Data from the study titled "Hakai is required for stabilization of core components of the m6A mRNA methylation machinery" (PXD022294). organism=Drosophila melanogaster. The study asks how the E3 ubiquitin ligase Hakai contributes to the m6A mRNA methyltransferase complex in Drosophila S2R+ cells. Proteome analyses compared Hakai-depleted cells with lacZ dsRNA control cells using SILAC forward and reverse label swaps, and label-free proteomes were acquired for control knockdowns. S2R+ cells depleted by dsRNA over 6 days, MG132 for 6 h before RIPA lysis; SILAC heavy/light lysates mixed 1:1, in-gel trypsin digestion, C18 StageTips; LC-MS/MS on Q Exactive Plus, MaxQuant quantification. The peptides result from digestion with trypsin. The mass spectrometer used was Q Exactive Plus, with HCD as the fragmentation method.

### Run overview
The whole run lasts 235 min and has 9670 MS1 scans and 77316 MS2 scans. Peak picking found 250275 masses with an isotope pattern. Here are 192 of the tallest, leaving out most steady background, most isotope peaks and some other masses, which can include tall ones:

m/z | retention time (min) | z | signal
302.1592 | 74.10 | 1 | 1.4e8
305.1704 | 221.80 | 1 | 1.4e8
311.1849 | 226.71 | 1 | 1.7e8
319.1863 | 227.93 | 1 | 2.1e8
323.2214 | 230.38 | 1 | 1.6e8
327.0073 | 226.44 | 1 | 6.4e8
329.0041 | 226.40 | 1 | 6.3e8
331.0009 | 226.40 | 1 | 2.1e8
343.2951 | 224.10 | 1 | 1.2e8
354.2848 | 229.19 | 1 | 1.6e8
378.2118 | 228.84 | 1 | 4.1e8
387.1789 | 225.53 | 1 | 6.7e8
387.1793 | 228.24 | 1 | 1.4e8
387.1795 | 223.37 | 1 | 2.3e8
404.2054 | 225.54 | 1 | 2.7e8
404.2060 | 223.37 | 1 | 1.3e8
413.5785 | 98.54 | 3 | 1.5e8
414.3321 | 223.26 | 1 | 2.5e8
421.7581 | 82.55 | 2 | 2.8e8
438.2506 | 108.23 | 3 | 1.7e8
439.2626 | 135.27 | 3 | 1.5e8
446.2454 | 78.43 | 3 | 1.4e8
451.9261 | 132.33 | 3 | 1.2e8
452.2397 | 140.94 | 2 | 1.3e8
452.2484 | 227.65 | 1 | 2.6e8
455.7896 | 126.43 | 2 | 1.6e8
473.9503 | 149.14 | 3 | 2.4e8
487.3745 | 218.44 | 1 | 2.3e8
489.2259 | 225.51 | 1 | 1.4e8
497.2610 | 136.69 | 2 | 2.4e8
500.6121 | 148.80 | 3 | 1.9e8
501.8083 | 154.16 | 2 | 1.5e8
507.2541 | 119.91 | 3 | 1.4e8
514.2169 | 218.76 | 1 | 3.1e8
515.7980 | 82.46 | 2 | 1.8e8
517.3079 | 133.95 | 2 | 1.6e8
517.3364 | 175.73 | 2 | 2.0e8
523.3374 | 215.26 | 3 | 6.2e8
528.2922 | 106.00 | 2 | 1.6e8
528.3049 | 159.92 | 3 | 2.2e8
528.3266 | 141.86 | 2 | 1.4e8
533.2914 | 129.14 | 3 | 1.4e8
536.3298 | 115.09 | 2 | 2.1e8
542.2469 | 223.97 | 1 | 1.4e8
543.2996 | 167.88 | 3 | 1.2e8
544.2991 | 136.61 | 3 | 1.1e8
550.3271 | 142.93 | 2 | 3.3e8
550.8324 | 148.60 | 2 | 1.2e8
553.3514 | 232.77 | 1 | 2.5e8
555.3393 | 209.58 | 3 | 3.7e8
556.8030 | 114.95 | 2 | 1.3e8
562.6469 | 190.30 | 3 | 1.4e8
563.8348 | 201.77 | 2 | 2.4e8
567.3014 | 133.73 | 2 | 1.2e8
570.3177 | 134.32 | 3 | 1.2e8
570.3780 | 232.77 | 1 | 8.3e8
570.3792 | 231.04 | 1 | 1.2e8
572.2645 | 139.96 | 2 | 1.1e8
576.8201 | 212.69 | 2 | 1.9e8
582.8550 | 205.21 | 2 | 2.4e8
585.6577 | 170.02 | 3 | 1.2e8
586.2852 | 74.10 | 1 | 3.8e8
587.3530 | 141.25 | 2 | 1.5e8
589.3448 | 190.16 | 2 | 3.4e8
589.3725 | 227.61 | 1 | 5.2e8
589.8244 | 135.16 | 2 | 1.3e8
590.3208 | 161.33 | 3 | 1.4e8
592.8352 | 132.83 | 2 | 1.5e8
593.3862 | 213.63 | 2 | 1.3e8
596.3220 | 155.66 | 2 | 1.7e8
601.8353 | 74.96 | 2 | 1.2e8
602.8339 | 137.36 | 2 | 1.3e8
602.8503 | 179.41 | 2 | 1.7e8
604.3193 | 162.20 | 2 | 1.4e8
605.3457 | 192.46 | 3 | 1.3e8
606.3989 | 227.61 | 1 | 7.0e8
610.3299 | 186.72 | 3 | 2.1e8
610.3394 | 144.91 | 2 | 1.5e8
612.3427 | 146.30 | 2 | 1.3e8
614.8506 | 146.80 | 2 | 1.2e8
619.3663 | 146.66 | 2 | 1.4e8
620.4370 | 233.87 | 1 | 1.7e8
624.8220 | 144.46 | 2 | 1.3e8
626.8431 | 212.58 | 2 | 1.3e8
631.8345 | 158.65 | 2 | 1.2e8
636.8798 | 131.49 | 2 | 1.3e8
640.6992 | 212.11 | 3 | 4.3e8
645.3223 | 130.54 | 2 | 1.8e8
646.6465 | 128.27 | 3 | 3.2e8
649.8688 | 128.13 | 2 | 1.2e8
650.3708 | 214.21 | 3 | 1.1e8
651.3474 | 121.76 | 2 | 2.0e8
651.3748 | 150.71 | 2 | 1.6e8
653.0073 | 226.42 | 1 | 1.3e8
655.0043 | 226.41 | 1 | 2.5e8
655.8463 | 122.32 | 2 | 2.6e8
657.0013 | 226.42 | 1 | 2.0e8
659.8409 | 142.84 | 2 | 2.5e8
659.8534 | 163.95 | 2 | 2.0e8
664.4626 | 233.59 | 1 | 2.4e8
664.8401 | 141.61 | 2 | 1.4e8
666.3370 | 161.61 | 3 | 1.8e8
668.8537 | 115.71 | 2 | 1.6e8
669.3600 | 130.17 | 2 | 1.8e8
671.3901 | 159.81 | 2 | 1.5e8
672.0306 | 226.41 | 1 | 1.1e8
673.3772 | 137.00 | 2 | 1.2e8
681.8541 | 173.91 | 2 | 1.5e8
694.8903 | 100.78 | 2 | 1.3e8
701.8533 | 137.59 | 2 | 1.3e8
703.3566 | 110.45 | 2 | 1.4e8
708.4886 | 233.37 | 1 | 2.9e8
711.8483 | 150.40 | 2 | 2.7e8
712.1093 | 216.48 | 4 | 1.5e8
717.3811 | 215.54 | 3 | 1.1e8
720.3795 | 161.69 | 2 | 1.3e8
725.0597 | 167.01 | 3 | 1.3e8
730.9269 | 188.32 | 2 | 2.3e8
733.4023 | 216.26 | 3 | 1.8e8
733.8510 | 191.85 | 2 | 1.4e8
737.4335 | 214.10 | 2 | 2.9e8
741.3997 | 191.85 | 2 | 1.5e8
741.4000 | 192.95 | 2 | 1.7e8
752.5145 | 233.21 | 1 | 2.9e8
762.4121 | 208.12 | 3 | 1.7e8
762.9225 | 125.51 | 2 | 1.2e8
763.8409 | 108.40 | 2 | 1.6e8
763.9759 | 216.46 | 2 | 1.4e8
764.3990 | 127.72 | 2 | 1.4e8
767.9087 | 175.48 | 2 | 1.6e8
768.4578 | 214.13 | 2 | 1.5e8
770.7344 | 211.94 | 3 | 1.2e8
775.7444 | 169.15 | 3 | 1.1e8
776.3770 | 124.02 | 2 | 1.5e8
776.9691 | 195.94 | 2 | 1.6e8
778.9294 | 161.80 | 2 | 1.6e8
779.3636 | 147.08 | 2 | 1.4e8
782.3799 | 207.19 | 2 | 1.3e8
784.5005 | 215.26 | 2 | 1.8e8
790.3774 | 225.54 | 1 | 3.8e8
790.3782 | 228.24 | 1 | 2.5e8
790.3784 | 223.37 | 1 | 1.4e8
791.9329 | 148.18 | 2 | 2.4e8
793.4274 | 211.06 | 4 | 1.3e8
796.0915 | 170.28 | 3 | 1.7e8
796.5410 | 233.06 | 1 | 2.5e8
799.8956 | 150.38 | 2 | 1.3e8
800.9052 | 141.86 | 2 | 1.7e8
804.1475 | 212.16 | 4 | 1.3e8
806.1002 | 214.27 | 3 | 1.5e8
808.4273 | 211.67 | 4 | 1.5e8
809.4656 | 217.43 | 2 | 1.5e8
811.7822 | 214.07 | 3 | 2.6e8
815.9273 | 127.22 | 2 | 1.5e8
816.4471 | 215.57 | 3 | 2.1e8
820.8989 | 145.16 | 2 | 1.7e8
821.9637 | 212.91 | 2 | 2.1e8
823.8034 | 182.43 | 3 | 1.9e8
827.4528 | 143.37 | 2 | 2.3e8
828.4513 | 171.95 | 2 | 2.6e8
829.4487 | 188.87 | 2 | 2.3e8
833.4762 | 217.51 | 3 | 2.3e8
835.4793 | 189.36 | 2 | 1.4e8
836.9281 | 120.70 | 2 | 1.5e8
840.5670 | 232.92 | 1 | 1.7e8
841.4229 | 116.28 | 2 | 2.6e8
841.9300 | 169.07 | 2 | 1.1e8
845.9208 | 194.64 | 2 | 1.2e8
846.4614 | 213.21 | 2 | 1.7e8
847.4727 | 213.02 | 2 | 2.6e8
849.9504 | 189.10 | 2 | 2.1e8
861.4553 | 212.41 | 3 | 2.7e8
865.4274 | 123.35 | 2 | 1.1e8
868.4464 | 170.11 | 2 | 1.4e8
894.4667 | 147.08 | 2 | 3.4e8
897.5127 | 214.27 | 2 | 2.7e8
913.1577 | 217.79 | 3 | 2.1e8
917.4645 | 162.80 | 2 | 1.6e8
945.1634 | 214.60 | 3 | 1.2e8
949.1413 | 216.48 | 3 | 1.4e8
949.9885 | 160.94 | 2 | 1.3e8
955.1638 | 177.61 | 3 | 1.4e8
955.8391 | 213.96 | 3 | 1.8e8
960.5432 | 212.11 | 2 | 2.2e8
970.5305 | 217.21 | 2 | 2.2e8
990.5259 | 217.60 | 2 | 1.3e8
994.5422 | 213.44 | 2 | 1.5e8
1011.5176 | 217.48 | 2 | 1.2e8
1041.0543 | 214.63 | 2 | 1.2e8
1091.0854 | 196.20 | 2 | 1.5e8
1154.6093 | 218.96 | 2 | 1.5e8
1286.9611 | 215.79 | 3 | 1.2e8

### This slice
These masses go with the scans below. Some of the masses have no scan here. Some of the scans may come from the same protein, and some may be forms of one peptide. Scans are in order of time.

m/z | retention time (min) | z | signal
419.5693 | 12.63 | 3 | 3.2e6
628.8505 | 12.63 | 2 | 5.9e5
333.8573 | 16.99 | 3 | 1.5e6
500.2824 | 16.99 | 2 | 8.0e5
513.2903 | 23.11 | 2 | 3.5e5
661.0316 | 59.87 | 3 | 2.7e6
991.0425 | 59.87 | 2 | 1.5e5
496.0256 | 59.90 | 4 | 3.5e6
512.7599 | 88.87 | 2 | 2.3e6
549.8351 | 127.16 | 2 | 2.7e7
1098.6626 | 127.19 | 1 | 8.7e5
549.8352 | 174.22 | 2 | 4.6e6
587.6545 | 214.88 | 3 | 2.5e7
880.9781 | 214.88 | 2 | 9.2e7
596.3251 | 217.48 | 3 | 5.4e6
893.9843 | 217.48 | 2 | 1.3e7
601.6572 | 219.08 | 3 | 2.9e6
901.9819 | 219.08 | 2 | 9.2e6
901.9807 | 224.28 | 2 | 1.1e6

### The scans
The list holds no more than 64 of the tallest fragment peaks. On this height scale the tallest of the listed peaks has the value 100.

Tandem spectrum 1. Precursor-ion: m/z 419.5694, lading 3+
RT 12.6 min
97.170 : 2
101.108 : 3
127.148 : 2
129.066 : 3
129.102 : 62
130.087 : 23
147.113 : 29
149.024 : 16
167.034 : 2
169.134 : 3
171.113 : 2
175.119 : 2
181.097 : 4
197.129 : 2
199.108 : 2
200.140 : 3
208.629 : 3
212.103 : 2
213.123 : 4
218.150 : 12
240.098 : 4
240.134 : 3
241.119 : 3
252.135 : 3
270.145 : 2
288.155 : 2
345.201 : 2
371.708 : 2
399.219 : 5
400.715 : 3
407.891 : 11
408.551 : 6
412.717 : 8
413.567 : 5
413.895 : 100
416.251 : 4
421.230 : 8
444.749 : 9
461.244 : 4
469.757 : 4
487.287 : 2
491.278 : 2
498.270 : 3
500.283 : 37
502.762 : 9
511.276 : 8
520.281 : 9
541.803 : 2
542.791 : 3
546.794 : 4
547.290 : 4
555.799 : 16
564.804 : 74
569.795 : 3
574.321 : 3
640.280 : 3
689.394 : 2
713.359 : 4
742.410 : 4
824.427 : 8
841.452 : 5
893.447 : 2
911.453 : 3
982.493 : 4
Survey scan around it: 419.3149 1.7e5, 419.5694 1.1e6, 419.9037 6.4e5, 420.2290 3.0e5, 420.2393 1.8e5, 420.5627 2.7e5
Proposed peptide: KETRPASAPTAK, secure
Peak assignments:
101.11 → a_1+
129.10 → y_1-H2O+
130.09 → y_1-NH3+
147.11 → y_1+
171.11 → internal PT-CO
181.10 → internal PT-H2O
199.11 → internal PT
200.14 → y_2-H2O+
208.63 → y_4++
218.15 → y_2+
240.13 → b_2-H2O+
241.12 → b_2-NH3+
252.14 → internal APT-H2O
270.15 → internal APT
371.71 → y_8++
412.72 → b_8-NH3++
413.57 → prec-H2O+++
413.90 → prec-NH3+++
416.25 → y_4+
421.23 → b_8++
461.24 → b_9-NH3++
469.76 → b_9++
487.29 → y_5+
491.28 → y_10-H2O++
498.27 → b_4-NH3+
500.28 → y_10++
511.28 → b_10-H2O++
520.28 → b_10++
546.79 → b_11-H2O++
547.29 → b_11-NH3++
555.80 → b_11++
564.80 → y_11++
574.32 → y_6+
742.41 → y_8+
824.43 → b_8-NH3+
841.45 → b_8+

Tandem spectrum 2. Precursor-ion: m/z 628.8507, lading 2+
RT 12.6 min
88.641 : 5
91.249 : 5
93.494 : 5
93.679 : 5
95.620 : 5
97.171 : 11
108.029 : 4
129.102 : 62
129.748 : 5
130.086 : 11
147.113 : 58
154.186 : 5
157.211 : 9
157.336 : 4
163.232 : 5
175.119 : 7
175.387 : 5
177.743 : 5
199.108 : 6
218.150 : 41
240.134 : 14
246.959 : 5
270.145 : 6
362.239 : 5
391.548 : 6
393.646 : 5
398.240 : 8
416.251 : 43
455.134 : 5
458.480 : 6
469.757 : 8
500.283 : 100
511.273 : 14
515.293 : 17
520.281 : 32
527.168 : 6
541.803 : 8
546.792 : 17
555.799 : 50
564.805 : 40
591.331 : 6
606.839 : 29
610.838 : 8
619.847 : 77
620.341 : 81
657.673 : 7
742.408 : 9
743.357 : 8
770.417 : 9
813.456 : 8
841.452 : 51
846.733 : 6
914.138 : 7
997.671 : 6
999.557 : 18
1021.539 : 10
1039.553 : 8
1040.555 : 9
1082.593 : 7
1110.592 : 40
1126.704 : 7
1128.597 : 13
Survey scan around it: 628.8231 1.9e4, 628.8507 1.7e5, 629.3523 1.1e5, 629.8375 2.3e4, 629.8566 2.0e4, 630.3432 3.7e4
The same neutral mass as scan 1, at another charge and at about the same time. Shared peaks include scan 1's b_10++, b_11++, y_1+, y_2+, y_4+, y_8+, y_10++ and y_11++.
Proposed peptide: KETRPASAPTAK, secure
Peak assignments:
129.10 → y_1-H2O+
130.09 → y_1-NH3+
147.11 → y_1+
199.11 → internal PT
218.15 → y_2+
240.13 → b_2-H2O+
270.15 → internal APT
398.24 → y_4-H2O+
416.25 → y_4+
469.76 → b_9++
500.28 → y_10++
511.27 → b_10-H2O++
515.29 → b_4+
520.28 → b_10++
546.79 → b_11-H2O++
555.80 → b_11++
564.81 → y_11++
619.85 → prec-H2O++
620.34 → prec-NH3++
742.41 → y_8+
770.42 → b_7+
813.46 → a_8+
841.45 → b_8+
999.56 → y_10+
1021.54 → b_10-H2O+
1039.55 → b_10+
1040.56 → b_10+ 13C
1082.59 → a_11+
1110.59 → b_11+
1128.60 → y_11+

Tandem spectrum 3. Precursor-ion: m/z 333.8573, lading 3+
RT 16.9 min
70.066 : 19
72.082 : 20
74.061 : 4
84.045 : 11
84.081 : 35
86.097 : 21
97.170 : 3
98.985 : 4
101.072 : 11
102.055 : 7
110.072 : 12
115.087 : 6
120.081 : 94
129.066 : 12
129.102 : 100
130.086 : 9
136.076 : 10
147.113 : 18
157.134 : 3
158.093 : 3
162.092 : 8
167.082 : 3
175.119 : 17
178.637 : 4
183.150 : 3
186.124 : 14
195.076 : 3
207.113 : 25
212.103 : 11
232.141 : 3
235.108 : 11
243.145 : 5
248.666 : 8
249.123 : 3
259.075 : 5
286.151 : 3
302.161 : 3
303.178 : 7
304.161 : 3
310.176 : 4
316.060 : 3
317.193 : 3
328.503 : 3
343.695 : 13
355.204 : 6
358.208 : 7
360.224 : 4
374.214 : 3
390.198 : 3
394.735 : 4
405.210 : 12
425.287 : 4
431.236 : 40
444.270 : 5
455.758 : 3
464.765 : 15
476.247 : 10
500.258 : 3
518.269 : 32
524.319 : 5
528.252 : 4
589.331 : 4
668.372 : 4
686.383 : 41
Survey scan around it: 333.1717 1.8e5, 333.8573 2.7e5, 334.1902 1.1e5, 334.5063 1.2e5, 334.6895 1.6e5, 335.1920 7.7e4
Proposed peptide: AGGKPLATER, secure
Peak assignments:
70.07 → P immonium
74.06 → T immonium
84.05 → E-H2O immonium
84.08 → K-NH3 immonium
86.10 → L/I immonium
101.07 → a_2+
102.06 → E immonium
129.07 → b_2+
158.09 → a_3+
175.12 → y_1+
243.15 → internal GGK
286.15 → y_2-H2O+
304.16 → y_2+
310.18 → y_9+++
343.70 → y_6++
405.21 → y_3+
455.76 → y_9-H2O++
464.77 → y_9++
476.25 → y_4+
524.32 → b_6+
589.33 → y_5+
668.37 → y_6-H2O+
686.38 → y_6+

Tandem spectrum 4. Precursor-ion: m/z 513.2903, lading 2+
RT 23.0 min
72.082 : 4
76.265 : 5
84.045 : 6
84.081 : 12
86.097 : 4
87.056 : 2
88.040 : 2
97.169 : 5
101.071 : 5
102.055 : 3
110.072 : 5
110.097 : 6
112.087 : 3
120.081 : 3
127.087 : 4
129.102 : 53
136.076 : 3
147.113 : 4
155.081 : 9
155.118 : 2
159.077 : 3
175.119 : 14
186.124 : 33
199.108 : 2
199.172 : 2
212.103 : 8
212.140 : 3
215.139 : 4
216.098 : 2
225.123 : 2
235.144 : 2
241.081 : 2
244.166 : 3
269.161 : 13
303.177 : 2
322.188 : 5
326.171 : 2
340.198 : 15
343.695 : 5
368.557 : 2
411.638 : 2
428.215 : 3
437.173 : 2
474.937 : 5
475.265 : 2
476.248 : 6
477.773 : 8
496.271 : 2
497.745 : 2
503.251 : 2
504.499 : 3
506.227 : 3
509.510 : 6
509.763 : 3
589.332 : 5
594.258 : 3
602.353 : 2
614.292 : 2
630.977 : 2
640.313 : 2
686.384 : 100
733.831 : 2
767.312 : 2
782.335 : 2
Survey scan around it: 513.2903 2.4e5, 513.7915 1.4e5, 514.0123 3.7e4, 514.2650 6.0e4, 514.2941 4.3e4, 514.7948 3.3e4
Compared with scan 3, this peptide measures about 26.02 Da heavier. Recurring here: scan 3's y_1+, y_4+, y_5+, y_6+ and y_6++. Moved by the same mass: that scan's b_2+ to 155.08.
Proposed peptide: (+26)-AGGKPLATER, uncertain
Peak assignments:
84.05 → E-H2O immonium
84.08 → K-NH3 immonium
86.10 → L/I immonium
102.06 → E immonium
112.09 → R-NH3 immonium
127.09 → a_2+
155.08 → b_2+
175.12 → y_1+
212.10 → b_3+
322.19 → b_4-H2O+
340.20 → b_4+
343.70 → y_6++
476.25 → y_4+
589.33 → y_5+
686.38 → y_6+

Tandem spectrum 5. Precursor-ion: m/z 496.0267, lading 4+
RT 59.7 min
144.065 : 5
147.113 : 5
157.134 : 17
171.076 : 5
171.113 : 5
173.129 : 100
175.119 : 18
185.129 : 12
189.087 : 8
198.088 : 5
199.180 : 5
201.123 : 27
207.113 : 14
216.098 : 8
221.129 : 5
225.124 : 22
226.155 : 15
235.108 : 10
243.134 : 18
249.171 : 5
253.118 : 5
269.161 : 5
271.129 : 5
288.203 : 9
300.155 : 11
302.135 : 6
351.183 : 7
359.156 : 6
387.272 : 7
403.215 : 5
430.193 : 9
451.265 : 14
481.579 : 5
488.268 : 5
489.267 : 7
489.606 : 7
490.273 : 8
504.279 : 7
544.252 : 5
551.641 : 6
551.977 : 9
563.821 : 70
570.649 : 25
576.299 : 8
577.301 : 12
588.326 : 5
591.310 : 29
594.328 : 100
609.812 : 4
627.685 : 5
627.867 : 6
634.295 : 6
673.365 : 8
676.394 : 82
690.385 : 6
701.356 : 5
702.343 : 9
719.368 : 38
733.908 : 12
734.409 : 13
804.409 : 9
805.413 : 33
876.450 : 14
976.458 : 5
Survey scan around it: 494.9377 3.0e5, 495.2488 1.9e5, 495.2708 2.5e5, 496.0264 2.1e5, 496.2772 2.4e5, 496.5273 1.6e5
Proposed peptide: TVAGSVDPKPVTRPATTGAR, secure
Peak assignments:
171.11 → internal VA
173.13 → a_2+
175.12 → y_1+
198.09 → internal AGS-H2O
201.12 → b_2+
216.10 → internal AGS
226.16 → internal PK
302.14 → internal SVD
359.16 → internal GSVD
451.27 → y_13+++
489.61 → y_14+++
551.64 → y_16+++
551.98 → y_16+++ 13C
563.82 → y_11++
570.65 → y_17+++
594.33 → y_18+++
627.87 → y_12++
673.37 → y_7+
676.39 → y_13++
733.91 → y_14++
734.41 → y_14++ 13C

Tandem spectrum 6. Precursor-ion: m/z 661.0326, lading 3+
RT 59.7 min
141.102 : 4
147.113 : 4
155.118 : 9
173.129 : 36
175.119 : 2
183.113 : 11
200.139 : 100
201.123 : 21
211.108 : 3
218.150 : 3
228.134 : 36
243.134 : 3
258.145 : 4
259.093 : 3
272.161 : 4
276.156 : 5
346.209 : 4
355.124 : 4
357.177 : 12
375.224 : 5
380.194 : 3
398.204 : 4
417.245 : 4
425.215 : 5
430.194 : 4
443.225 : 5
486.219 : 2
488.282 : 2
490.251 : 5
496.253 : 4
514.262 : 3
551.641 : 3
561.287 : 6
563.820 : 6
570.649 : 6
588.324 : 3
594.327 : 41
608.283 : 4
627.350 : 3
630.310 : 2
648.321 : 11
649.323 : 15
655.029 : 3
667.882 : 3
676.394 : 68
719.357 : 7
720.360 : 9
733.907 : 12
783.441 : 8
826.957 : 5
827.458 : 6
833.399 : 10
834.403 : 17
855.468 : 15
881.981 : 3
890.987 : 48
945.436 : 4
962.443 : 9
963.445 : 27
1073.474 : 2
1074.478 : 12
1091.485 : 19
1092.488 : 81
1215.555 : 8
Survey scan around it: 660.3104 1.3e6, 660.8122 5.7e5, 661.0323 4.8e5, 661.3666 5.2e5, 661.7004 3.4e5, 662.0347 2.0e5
Same neutral mass as scan 5, in a different charge state and at about the same time. Shared peaks include scan 5's b_2+, y_1+, y_11++, y_13++, y_14++, y_17+++ and y_18+++.
Proposed peptide: TVAGSVDPKPVTRPATTGAR, probable
Peak assignments:
173.13 → a_2+
175.12 → y_1+
183.11 → b_2-H2O+
201.12 → b_2+
272.16 → b_3+
398.20 → b_5-H2O+
563.82 → y_11++
570.65 → y_17+++
594.33 → y_18+++
627.35 → y_19+++
630.31 → b_7+
655.03 → prec-H2O+++
667.88 → y_13-NH3++
676.39 → y_13++
733.91 → y_14++
783.44 → y_15++
826.96 → y_16++
827.46 → y_16++ 13C
881.98 → y_18-H2O++
890.99 → y_18++
Another precursor seems to contribute: NIEENASADVEK, charge 2, m/z 659.81; its peaks: y_1+ 147.11, b_2+ 228.13, y_2+ 276.16, b_3+ 357.18, y_3+ 375.22, b_4+ 486.22, y_4+ 490.25, y_5+ 561.29, y_6+ 648.32, y_7+ 719.36, y_8+ 833.40, y_9+ 962.44, y_10+ 1091.49

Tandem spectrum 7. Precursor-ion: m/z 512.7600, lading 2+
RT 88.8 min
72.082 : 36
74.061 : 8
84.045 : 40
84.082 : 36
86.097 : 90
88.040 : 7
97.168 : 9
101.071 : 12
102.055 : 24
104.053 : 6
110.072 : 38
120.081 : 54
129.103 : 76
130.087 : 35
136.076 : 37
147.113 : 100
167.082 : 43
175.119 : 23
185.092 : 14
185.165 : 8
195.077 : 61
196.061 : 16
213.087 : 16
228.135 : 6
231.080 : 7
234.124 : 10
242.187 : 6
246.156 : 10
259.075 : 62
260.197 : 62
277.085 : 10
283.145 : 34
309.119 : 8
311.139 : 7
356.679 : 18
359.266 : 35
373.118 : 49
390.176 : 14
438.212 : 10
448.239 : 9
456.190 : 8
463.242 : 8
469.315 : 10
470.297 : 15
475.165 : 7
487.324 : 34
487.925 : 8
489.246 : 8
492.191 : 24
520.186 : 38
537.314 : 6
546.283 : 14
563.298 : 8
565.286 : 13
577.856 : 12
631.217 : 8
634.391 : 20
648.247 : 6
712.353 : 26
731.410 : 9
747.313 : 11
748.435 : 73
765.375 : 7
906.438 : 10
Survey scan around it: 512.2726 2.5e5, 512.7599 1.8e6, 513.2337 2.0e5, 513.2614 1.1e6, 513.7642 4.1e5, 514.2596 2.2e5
Proposed peptide: EM(ox)NFQVLK, secure
Peak assignments:
72.08 → V immonium
84.05 → E-H2O immonium
84.08 → K-NH3 immonium
86.10 → L/I immonium
101.07 → Q immonium
102.06 → a_1+
104.05 → M immonium
120.08 → F immonium
129.10 → y_1-H2O+
130.09 → y_1-NH3+
147.11 → y_1+
213.09 → b_2-CH4SO+
228.14 → internal QV
242.19 → y_2-H2O+
259.08 → b_2-H2O+
260.20 → y_2+
277.09 → b_2+
359.27 → y_3+
373.12 → b_3-H2O+
390.18 → internal NFQ
448.24 → y_7++
469.32 → y_4-H2O+
470.30 → y_4-NH3+
487.32 → y_4+
489.25 → internal NFQV
520.19 → b_4-H2O+
634.39 → y_5+
648.25 → b_5-H2O+
731.41 → y_6-NH3+
747.31 → b_6-H2O+
748.44 → y_6+

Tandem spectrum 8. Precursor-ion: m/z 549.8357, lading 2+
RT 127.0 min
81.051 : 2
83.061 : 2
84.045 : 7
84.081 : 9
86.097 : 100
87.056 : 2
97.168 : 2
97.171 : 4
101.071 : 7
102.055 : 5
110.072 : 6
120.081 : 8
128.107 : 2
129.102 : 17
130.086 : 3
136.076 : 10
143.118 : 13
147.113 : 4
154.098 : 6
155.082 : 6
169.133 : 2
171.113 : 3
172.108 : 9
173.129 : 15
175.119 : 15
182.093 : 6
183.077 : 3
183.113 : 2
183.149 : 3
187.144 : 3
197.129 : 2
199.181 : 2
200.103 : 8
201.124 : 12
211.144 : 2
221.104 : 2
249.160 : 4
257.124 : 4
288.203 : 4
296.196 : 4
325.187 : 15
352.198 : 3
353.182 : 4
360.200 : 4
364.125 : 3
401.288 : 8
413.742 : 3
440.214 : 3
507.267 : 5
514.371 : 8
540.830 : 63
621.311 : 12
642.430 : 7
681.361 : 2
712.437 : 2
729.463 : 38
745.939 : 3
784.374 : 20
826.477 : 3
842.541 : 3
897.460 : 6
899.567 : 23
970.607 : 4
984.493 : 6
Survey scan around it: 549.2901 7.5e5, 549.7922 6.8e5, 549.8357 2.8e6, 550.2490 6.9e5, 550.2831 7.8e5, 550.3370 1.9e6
Proposed peptide: QAGISQILIR, secure
Peak assignments:
84.05 → Q-NH3 immonium
86.10 → L/I immonium
101.07 → a_1+
143.12 → internal GI-CO
171.11 → internal GI
172.11 → a_2+
173.13 → internal IS-CO
175.12 → y_1+
182.09 → b_2-H2O+
183.08 → b_2-NH3+
183.11 → internal IS-H2O
200.10 → b_2+
201.12 → internal IS
257.12 → b_3+
288.20 → y_2+
352.20 → b_4-H2O+
353.18 → b_4-NH3+
401.29 → y_3+
440.21 → b_5-NH3+
514.37 → y_4+
540.83 → prec-H2O++
642.43 → y_5+
681.36 → b_7-NH3+
712.44 → y_6-NH3+
729.46 → y_6+
842.54 → y_7+
899.57 → y_8+
970.61 → y_9+

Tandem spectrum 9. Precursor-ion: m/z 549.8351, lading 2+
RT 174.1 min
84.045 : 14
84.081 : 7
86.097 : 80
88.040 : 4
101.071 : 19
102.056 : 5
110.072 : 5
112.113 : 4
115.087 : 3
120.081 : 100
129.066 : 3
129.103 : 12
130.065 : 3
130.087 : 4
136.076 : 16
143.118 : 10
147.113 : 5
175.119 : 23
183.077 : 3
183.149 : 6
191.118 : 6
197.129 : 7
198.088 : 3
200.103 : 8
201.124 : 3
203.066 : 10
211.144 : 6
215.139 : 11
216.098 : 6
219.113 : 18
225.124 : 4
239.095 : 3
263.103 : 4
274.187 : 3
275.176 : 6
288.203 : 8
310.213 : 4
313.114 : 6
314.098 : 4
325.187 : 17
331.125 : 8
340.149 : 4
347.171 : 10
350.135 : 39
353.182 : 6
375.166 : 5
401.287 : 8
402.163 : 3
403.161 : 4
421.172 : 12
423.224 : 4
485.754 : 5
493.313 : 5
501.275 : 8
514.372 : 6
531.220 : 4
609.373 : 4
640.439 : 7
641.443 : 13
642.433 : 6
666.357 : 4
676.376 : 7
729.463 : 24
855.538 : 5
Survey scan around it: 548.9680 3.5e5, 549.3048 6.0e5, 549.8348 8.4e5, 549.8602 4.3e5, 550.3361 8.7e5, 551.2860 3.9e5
The same precursor as scan 8, but 47 min later. The peaks in common include scan 8's b_2+, y_1+, y_2+, y_3+, y_4+, y_5+ and y_6+.
Proposed peptide: QAGISQILIR, secure
Peak assignments:
84.05 → Q-NH3 immonium
86.10 → L/I immonium
101.07 → a_1+
175.12 → y_1+
183.08 → b_2-NH3+
200.10 → b_2+
288.20 → y_2+
353.18 → b_4-NH3+
401.29 → y_3+
514.37 → y_4+
642.43 → y_5+
729.46 → y_6+

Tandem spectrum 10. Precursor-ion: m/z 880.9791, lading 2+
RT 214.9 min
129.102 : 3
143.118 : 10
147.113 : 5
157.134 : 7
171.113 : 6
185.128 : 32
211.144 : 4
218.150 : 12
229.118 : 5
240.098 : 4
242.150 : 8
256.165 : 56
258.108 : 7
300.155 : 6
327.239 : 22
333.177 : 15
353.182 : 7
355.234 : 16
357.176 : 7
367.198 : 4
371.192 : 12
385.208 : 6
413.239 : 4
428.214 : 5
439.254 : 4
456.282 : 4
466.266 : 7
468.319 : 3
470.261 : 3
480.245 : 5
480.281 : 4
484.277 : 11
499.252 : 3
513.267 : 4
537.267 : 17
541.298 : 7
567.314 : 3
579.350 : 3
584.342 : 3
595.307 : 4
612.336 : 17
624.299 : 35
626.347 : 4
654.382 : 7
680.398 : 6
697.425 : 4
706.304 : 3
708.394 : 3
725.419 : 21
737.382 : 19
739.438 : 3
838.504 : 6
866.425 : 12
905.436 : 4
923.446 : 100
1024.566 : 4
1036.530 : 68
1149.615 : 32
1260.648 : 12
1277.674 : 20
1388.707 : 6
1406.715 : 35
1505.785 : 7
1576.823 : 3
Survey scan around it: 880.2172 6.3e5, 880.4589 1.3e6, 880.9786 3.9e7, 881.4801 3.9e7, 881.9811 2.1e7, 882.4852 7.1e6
Proposed peptide: LAAVEQLLGEISGFDAK, secure
Peak assignments:
129.10 → y_1-H2O+
143.12 → internal AV-CO
147.11 → y_1+
157.13 → a_2+
171.11 → internal AV
185.13 → b_2+
218.15 → y_2+
229.12 → internal VE
240.10 → internal EQ-H2O
242.15 → internal QL
256.17 → b_3+
258.11 → internal EQ
300.16 → internal AVE
327.24 → a_4+
333.18 → y_3+
353.18 → internal EQL-H2O
355.23 → b_4+
357.18 → internal VEQ
371.19 → internal EQL
413.24 → internal LLGE
428.21 → internal AVEQ
456.28 → a_5+
466.27 → b_5-H2O+
470.26 → internal VEQL
480.25 → y_4+
484.28 → b_5+
537.27 → y_5+
584.34 → a_6+
595.31 → b_6-NH3+
612.34 → b_6+
624.30 → y_6+
697.43 → a_7+
708.39 → b_7-NH3+
725.42 → b_7+
737.38 → y_7+
838.50 → b_8+
866.43 → y_8+
905.44 → y_9-H2O+
923.45 → y_9+
1024.57 → b_10+
1036.53 → y_10+
1149.62 → y_11+
1260.65 → y_12-NH3+
1277.67 → y_12+
1388.71 → y_13-H2O+
1406.72 → y_13+
1505.79 → y_14+
1576.82 → y_15+

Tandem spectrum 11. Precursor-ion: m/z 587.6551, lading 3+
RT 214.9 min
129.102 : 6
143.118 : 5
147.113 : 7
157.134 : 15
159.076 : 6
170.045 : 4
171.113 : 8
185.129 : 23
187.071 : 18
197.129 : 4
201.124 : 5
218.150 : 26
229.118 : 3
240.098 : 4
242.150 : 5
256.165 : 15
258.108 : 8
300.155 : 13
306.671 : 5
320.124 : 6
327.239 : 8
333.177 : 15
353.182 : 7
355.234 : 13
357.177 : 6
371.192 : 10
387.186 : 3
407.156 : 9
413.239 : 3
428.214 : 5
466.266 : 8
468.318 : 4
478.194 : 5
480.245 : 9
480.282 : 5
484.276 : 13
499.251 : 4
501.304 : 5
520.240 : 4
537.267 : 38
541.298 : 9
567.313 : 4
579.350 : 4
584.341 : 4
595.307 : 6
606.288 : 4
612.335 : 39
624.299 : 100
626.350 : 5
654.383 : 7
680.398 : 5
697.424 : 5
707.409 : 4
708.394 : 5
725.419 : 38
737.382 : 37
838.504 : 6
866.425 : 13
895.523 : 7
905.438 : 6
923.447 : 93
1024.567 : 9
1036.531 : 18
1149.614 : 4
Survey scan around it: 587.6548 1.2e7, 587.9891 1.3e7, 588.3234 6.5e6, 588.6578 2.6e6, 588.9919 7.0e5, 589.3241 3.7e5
The same neutral mass as scan 10, in a different charge state and at about the same time. Shared peaks include that scan's y_4+, y_5+, y_6+, y_7+, y_8+, y_9+, y_10+ and y_11+.
Proposed peptide: LAAVEQLLGEISGFDAK, secure
Peak assignments:
129.10 → y_1-H2O+
143.12 → internal AV-CO
147.11 → y_1+
157.13 → a_2+
159.08 → internal GE-CO
171.11 → internal AV
185.13 → b_2+
187.07 → internal GE
201.12 → y_2-NH3+
218.15 → y_2+
229.12 → internal VE
240.10 → internal EQ-H2O
242.15 → internal QL
256.17 → b_3+
258.11 → internal EQ
300.16 → internal AVE
320.12 → internal GFD
327.24 → a_4+
333.18 → y_3+
353.18 → internal EQL-H2O
355.23 → b_4+
357.18 → internal VEQ
371.19 → internal EQL
387.19 → internal GEIS
407.16 → internal SGFD
413.24 → internal LLGE
428.21 → internal AVEQ
466.27 → b_5-H2O+
480.25 → y_4+
484.28 → b_5+
520.24 → y_5-NH3+
537.27 → y_5+
584.34 → a_6+
595.31 → b_6-NH3+
606.29 → y_6-H2O+
612.34 → b_6+
624.30 → y_6+
697.42 → a_7+
707.41 → b_7-H2O+
708.39 → b_7-NH3+
725.42 → b_7+
737.38 → y_7+
838.50 → b_8+
866.43 → y_8+
895.52 → b_9+
905.44 → y_9-H2O+
923.45 → y_9+
1024.57 → b_10+
1036.53 → y_10+
1149.61 → y_11+

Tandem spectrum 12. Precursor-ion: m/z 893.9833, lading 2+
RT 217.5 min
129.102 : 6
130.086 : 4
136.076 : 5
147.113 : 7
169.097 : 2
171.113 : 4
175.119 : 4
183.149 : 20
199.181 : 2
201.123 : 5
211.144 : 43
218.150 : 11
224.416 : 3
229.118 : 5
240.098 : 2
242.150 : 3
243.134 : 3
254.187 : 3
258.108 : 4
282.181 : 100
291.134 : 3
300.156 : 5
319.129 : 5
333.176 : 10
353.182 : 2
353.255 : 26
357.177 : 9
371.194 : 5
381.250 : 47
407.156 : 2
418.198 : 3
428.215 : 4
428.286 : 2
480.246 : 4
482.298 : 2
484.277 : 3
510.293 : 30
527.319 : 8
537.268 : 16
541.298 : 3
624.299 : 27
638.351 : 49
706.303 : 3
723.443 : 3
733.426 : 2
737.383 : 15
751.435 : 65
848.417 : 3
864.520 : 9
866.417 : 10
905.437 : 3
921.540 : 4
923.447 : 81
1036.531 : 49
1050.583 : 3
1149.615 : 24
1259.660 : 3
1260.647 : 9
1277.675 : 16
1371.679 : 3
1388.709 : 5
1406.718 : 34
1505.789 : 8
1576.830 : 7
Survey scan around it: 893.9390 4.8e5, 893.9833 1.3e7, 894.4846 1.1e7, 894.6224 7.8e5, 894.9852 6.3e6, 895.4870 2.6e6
Against scan 10, this peptide measures about 26.01 Da heavier. Shared peaks include that scan's y_7+, y_9+, y_10+, y_11+, y_12+, y_13+, y_14+ and y_15+. Shifted by that mass: scan 10's b_3+ to 282.18, b_4+ to 381.25, b_5+ to 510.29, b_6+ to 638.35, b_7+ to 751.44.
Proposed peptide: (+26)-LAAVEQLLGEISGFDAK, probable
Peak assignments:
129.10 → y_1-H2O+
130.09 → y_1-NH3+
147.11 → y_1+
171.11 → internal AV
183.15 → a_2+
201.12 → y_2-NH3+
211.14 → b_2+
218.15 → y_2+
229.12 → internal VE
240.10 → internal EQ-H2O
242.15 → internal QL
243.13 → internal EI
254.19 → a_3+
258.11 → internal EQ
282.18 → b_3+
300.16 → internal AVE
333.18 → y_3+
353.18 → internal EQL-H2O
353.26 → a_4+
357.18 → internal VEQ
371.19 → internal EQL
381.25 → b_4+
407.16 → internal SGFD
428.22 → internal AVEQ
480.25 → y_4+
482.30 → a_5+
484.28 → internal EQLL
510.29 → b_5+
537.27 → y_5+
624.30 → y_6+
638.35 → b_6+
723.44 → a_7+
733.43 → b_7-H2O+
737.38 → y_7+
751.44 → b_7+
848.42 → y_8-H2O+
864.52 → b_8+
905.44 → y_9-H2O+
921.54 → b_9+
923.45 → y_9+
1036.53 → y_10+
1050.58 → b_10+
1149.62 → y_11+
1259.66 → y_12-H2O+
1260.65 → y_12-NH3+
1277.68 → y_12+
1388.71 → y_13-H2O+
1406.72 → y_13+
1505.79 → y_14+
1576.83 → y_15+

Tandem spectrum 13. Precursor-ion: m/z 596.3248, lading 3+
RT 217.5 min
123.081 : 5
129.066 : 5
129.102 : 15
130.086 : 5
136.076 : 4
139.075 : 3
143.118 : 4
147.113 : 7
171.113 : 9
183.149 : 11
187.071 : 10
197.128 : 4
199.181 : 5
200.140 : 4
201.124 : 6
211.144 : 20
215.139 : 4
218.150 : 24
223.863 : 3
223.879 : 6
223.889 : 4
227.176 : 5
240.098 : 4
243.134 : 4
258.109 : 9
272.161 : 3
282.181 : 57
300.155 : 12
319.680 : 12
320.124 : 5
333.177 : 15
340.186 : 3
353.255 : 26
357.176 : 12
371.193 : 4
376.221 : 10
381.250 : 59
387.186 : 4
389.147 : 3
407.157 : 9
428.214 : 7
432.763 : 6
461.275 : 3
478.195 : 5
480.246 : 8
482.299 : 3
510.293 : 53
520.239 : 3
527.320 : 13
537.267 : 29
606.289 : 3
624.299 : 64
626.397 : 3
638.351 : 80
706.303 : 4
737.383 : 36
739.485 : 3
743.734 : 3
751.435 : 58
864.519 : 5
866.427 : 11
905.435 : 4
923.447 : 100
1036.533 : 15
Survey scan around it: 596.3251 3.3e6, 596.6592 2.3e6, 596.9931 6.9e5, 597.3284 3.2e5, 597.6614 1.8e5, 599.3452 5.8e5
Same neutral mass as scan 12, in a different charge state and at about the same time. Shared peaks include scan 12's y_2+, y_3+, y_4+, y_5+, y_6+, y_7+, y_9+ and y_10+.
Proposed peptide: (+26)-LAAVEQLLGEISGFDAK, probable
Peak assignments:
129.10 → y_1-H2O+
130.09 → y_1-NH3+
143.12 → internal AV-CO
147.11 → y_1+
171.11 → internal AV
183.15 → a_2+
187.07 → internal GE
199.18 → internal LL-CO
200.14 → y_2-H2O+
201.12 → y_2-NH3+
211.14 → b_2+
215.14 → internal EI-CO
218.15 → y_2+
227.18 → internal LL
240.10 → internal EQ-H2O
243.13 → internal EI
258.11 → internal EQ
282.18 → b_3+
300.16 → internal AVE
320.12 → internal GFD
333.18 → y_3+
353.26 → a_4+
357.18 → internal VEQ
371.19 → internal EQL
381.25 → b_4+
387.19 → internal GEIS
407.16 → internal SGFD
428.21 → internal AVEQ
480.25 → y_4+
482.30 → a_5+
510.29 → b_5+
520.24 → y_5-NH3+
537.27 → y_5+
606.29 → y_6-H2O+
624.30 → y_6+
638.35 → b_6+
737.38 → y_7+
751.44 → b_7+
864.52 → b_8+
866.43 → y_8+
905.44 → y_9-H2O+
923.45 → y_9+
1036.53 → y_10+

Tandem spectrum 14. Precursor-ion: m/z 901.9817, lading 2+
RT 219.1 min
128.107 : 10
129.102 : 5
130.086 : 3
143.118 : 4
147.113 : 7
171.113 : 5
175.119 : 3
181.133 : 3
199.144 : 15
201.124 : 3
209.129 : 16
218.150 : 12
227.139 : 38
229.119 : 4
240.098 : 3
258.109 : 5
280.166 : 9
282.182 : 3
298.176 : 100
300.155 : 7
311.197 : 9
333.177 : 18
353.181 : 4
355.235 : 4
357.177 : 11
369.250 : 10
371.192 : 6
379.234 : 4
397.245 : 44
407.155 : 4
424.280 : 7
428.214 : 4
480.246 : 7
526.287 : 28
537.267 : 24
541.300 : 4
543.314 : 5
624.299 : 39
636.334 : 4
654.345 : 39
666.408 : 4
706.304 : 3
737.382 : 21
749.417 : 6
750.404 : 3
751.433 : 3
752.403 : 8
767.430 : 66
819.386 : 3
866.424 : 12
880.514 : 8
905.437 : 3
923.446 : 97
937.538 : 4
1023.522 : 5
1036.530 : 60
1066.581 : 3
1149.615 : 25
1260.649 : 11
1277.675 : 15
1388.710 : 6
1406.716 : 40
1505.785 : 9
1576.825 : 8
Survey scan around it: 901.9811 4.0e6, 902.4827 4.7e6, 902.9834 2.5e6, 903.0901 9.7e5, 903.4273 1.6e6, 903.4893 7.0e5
Against scan 10, the neutral mass is about 42.01 Da heavier. Recurring here: scan 10's y_8+, y_9+, y_10+, y_11+, y_12+, y_13+, y_14+ and y_15+. Shifted by that mass: that scan's b_2+ to 227.14, b_3+ to 298.18, b_4+ to 397.25, b_5+ to 526.29, b_6+ to 654.35.
Proposed peptide: (ac)-LAAVEQLLGEISGFDAK, favoured
Peak assignments:
128.11 → a_1+
129.10 → y_1-H2O+
130.09 → y_1-NH3+
143.12 → internal AV-CO
147.11 → y_1+
171.11 → internal AV
199.14 → a_2+
201.12 → y_2-NH3+
209.13 → b_2-H2O+
218.15 → y_2+
227.14 → b_2+
229.12 → internal VE
240.10 → internal EQ-H2O
258.11 → internal EQ
280.17 → b_3-H2O+
298.18 → b_3+
300.16 → internal AVE
333.18 → y_3+
353.18 → internal EQL-H2O
355.24 → internal QLL
357.18 → internal VEQ
369.25 → a_4+
371.19 → internal EQL
379.23 → b_4-H2O+
397.25 → b_4+
407.16 → internal SGFD
428.21 → internal AVEQ
480.25 → y_4+
526.29 → b_5+
537.27 → y_5+
624.30 → y_6+
636.33 → b_6-H2O+
654.35 → b_6+
737.38 → y_7+
749.42 → b_7-H2O+
750.40 → b_7-NH3+
767.43 → b_7+
866.42 → y_8+
880.51 → b_8+
905.44 → y_9-H2O+
923.45 → y_9+
937.54 → b_9+
1036.53 → y_10+
1066.58 → b_10+
1149.62 → y_11+
1260.65 → y_12-NH3+
1277.68 → y_12+
1388.71 → y_13-H2O+
1406.72 → y_13+
1505.79 → y_14+
1576.83 → y_15+

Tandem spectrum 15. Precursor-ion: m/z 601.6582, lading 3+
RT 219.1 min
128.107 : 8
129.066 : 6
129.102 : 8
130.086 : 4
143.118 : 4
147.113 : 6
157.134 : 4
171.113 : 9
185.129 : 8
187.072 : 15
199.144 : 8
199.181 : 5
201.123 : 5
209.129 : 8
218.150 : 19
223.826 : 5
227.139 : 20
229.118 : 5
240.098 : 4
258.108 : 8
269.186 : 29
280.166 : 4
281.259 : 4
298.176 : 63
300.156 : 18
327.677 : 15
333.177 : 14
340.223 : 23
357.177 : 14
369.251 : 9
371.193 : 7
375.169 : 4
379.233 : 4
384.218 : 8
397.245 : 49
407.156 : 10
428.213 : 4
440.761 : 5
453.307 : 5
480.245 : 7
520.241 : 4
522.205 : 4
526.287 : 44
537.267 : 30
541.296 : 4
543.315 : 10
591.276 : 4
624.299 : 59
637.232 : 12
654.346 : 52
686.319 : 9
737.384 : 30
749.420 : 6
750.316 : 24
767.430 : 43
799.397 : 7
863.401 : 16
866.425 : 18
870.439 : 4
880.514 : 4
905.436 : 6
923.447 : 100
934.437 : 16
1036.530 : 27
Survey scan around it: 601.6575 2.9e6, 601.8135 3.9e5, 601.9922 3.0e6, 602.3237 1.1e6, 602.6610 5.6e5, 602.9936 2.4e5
Relative to scan 10, this peptide measures about 42.01 Da heavier. The peaks in common include that scan's y_3+, y_4+, y_5+, y_6+, y_7+, y_8+, y_9+ and y_10+. Moved by the same mass: scan 10's b_2+ to 227.14, b_3+ to 298.18, b_4+ to 397.25, b_5+ to 526.29, b_6+ to 654.35.
Proposed peptide: (ac)-LAAVEQLLGEISGFDAK, favoured
Peak assignments:
128.11 → a_1+
129.10 → y_1-H2O+
130.09 → y_1-NH3+
143.12 → internal AV-CO
147.11 → y_1+
171.11 → internal AV
187.07 → internal GE
199.14 → a_2+
201.12 → y_2-NH3+
209.13 → b_2-H2O+
218.15 → y_2+
227.14 → b_2+
229.12 → internal VE
240.10 → internal EQ-H2O
258.11 → internal EQ
280.17 → b_3-H2O+
298.18 → b_3+
300.16 → internal AVE
333.18 → y_3+
357.18 → internal VEQ
369.25 → a_4+
371.19 → internal EQL
379.23 → b_4-H2O+
397.25 → b_4+
407.16 → internal SGFD
428.21 → internal AVEQ
480.25 → y_4+
520.24 → y_5-NH3+
526.29 → b_5+
537.27 → y_5+
624.30 → y_6+
654.35 → b_6+
737.38 → y_7+
749.42 → b_7-H2O+
767.43 → b_7+
866.43 → y_8+
880.51 → b_8+
905.44 → y_9-H2O+
923.45 → y_9+
1036.53 → y_10+

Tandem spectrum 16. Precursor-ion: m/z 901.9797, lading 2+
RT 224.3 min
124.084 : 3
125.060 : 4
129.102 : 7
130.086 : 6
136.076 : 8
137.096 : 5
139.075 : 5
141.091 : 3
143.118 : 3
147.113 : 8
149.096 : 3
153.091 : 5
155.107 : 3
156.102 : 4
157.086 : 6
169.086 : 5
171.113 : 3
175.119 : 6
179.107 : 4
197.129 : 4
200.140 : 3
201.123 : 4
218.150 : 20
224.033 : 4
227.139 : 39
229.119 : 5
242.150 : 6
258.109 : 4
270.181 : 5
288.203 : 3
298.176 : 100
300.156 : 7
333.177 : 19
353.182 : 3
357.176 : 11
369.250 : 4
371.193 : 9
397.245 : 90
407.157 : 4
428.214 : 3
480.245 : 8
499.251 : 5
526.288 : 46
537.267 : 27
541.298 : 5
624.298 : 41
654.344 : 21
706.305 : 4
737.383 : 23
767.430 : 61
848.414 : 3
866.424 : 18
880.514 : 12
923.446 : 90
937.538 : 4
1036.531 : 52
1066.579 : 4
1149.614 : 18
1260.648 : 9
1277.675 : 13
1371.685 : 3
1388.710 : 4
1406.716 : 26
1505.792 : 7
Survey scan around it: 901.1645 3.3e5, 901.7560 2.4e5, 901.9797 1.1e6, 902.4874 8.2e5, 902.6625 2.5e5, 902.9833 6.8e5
Compared with scan 10, this peptide measures about 42.00 Da heavier. Recurring here: scan 10's y_7+, y_8+, y_9+, y_10+, y_11+, y_12+, y_13+ and y_14+. Moved by the same mass: scan 10's b_4+ to 397.25, b_5+ to 526.29, b_6+ to 654.34, b_7+ to 767.43, b_8+ to 880.51.
Proposed peptide: (ac)-LAAVEQLLGEISGFDAK, probable
Peak assignments:
129.10 → y_1-H2O+
130.09 → y_1-NH3+
143.12 → internal AV-CO
147.11 → y_1+
156.10 → b_1+
171.11 → internal AV
200.14 → y_2-H2O+
201.12 → y_2-NH3+
218.15 → y_2+
227.14 → b_2+
229.12 → internal VE
242.15 → internal QL
258.11 → internal EQ
270.18 → a_3+
298.18 → b_3+
300.16 → internal AVE
333.18 → y_3+
353.18 → internal EQL-H2O
357.18 → internal VEQ
369.25 → a_4+
371.19 → internal EQL
397.25 → b_4+
407.16 → internal SGFD
428.21 → internal AVEQ
480.25 → y_4+
526.29 → b_5+
537.27 → y_5+
624.30 → y_6+
654.34 → b_6+
737.38 → y_7+
767.43 → b_7+
848.41 → y_8-H2O+
866.42 → y_8+
880.51 → b_8+
923.45 → y_9+
937.54 → b_9+
1036.53 → y_10+
1066.58 → b_10+
1149.61 → y_11+
1260.65 → y_12-NH3+
1277.68 → y_12+
1388.71 → y_13-H2O+
1406.72 → y_13+
1505.79 → y_14+

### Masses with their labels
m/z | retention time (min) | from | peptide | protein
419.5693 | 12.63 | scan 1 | KETRPASAPTAK | msps
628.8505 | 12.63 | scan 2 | KETRPASAPTAK | msps
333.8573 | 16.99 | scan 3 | AGGKPLATER | msps
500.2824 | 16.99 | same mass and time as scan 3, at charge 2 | AGGKPLATER | msps
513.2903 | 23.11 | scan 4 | (+26)-AGGKPLATER (uncertain) | msps, if the peptide is right
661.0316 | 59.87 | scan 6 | TVAGSVDPKPVTRPATTGAR | msps
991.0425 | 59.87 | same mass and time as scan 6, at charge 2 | TVAGSVDPKPVTRPATTGAR | msps
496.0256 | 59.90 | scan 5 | TVAGSVDPKPVTRPATTGAR | msps
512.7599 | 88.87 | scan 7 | EM(ox)NFQVLK | msps
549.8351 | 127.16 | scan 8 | QAGISQILIR | msps
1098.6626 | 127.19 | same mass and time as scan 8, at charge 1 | QAGISQILIR | msps
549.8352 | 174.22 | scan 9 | QAGISQILIR | msps
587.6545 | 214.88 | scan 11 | LAAVEQLLGEISGFDAK | msps
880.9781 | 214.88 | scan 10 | LAAVEQLLGEISGFDAK | msps
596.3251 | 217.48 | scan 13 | (+26)-LAAVEQLLGEISGFDAK | msps
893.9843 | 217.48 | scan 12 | (+26)-LAAVEQLLGEISGFDAK | msps
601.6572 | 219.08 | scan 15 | (ac)-LAAVEQLLGEISGFDAK (uncertain) | msps, if the peptide is right
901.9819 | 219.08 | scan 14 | (ac)-LAAVEQLLGEISGFDAK (uncertain) | msps, if the peptide is right
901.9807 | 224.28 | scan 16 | (ac)-LAAVEQLLGEISGFDAK | msps

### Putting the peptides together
- Scans 1, 2, 3, 5, 6, 7, 8, 9, 10, 11, 12, 13 and 16: 6 peptides of Protein mini spindles (msps, Q9VEZ3). These scans cover residues 508-519, 526-545, 569-578, 610-636 and 647-654 of its 2042 residues. Scans 4, 14 and 15 may belong here too.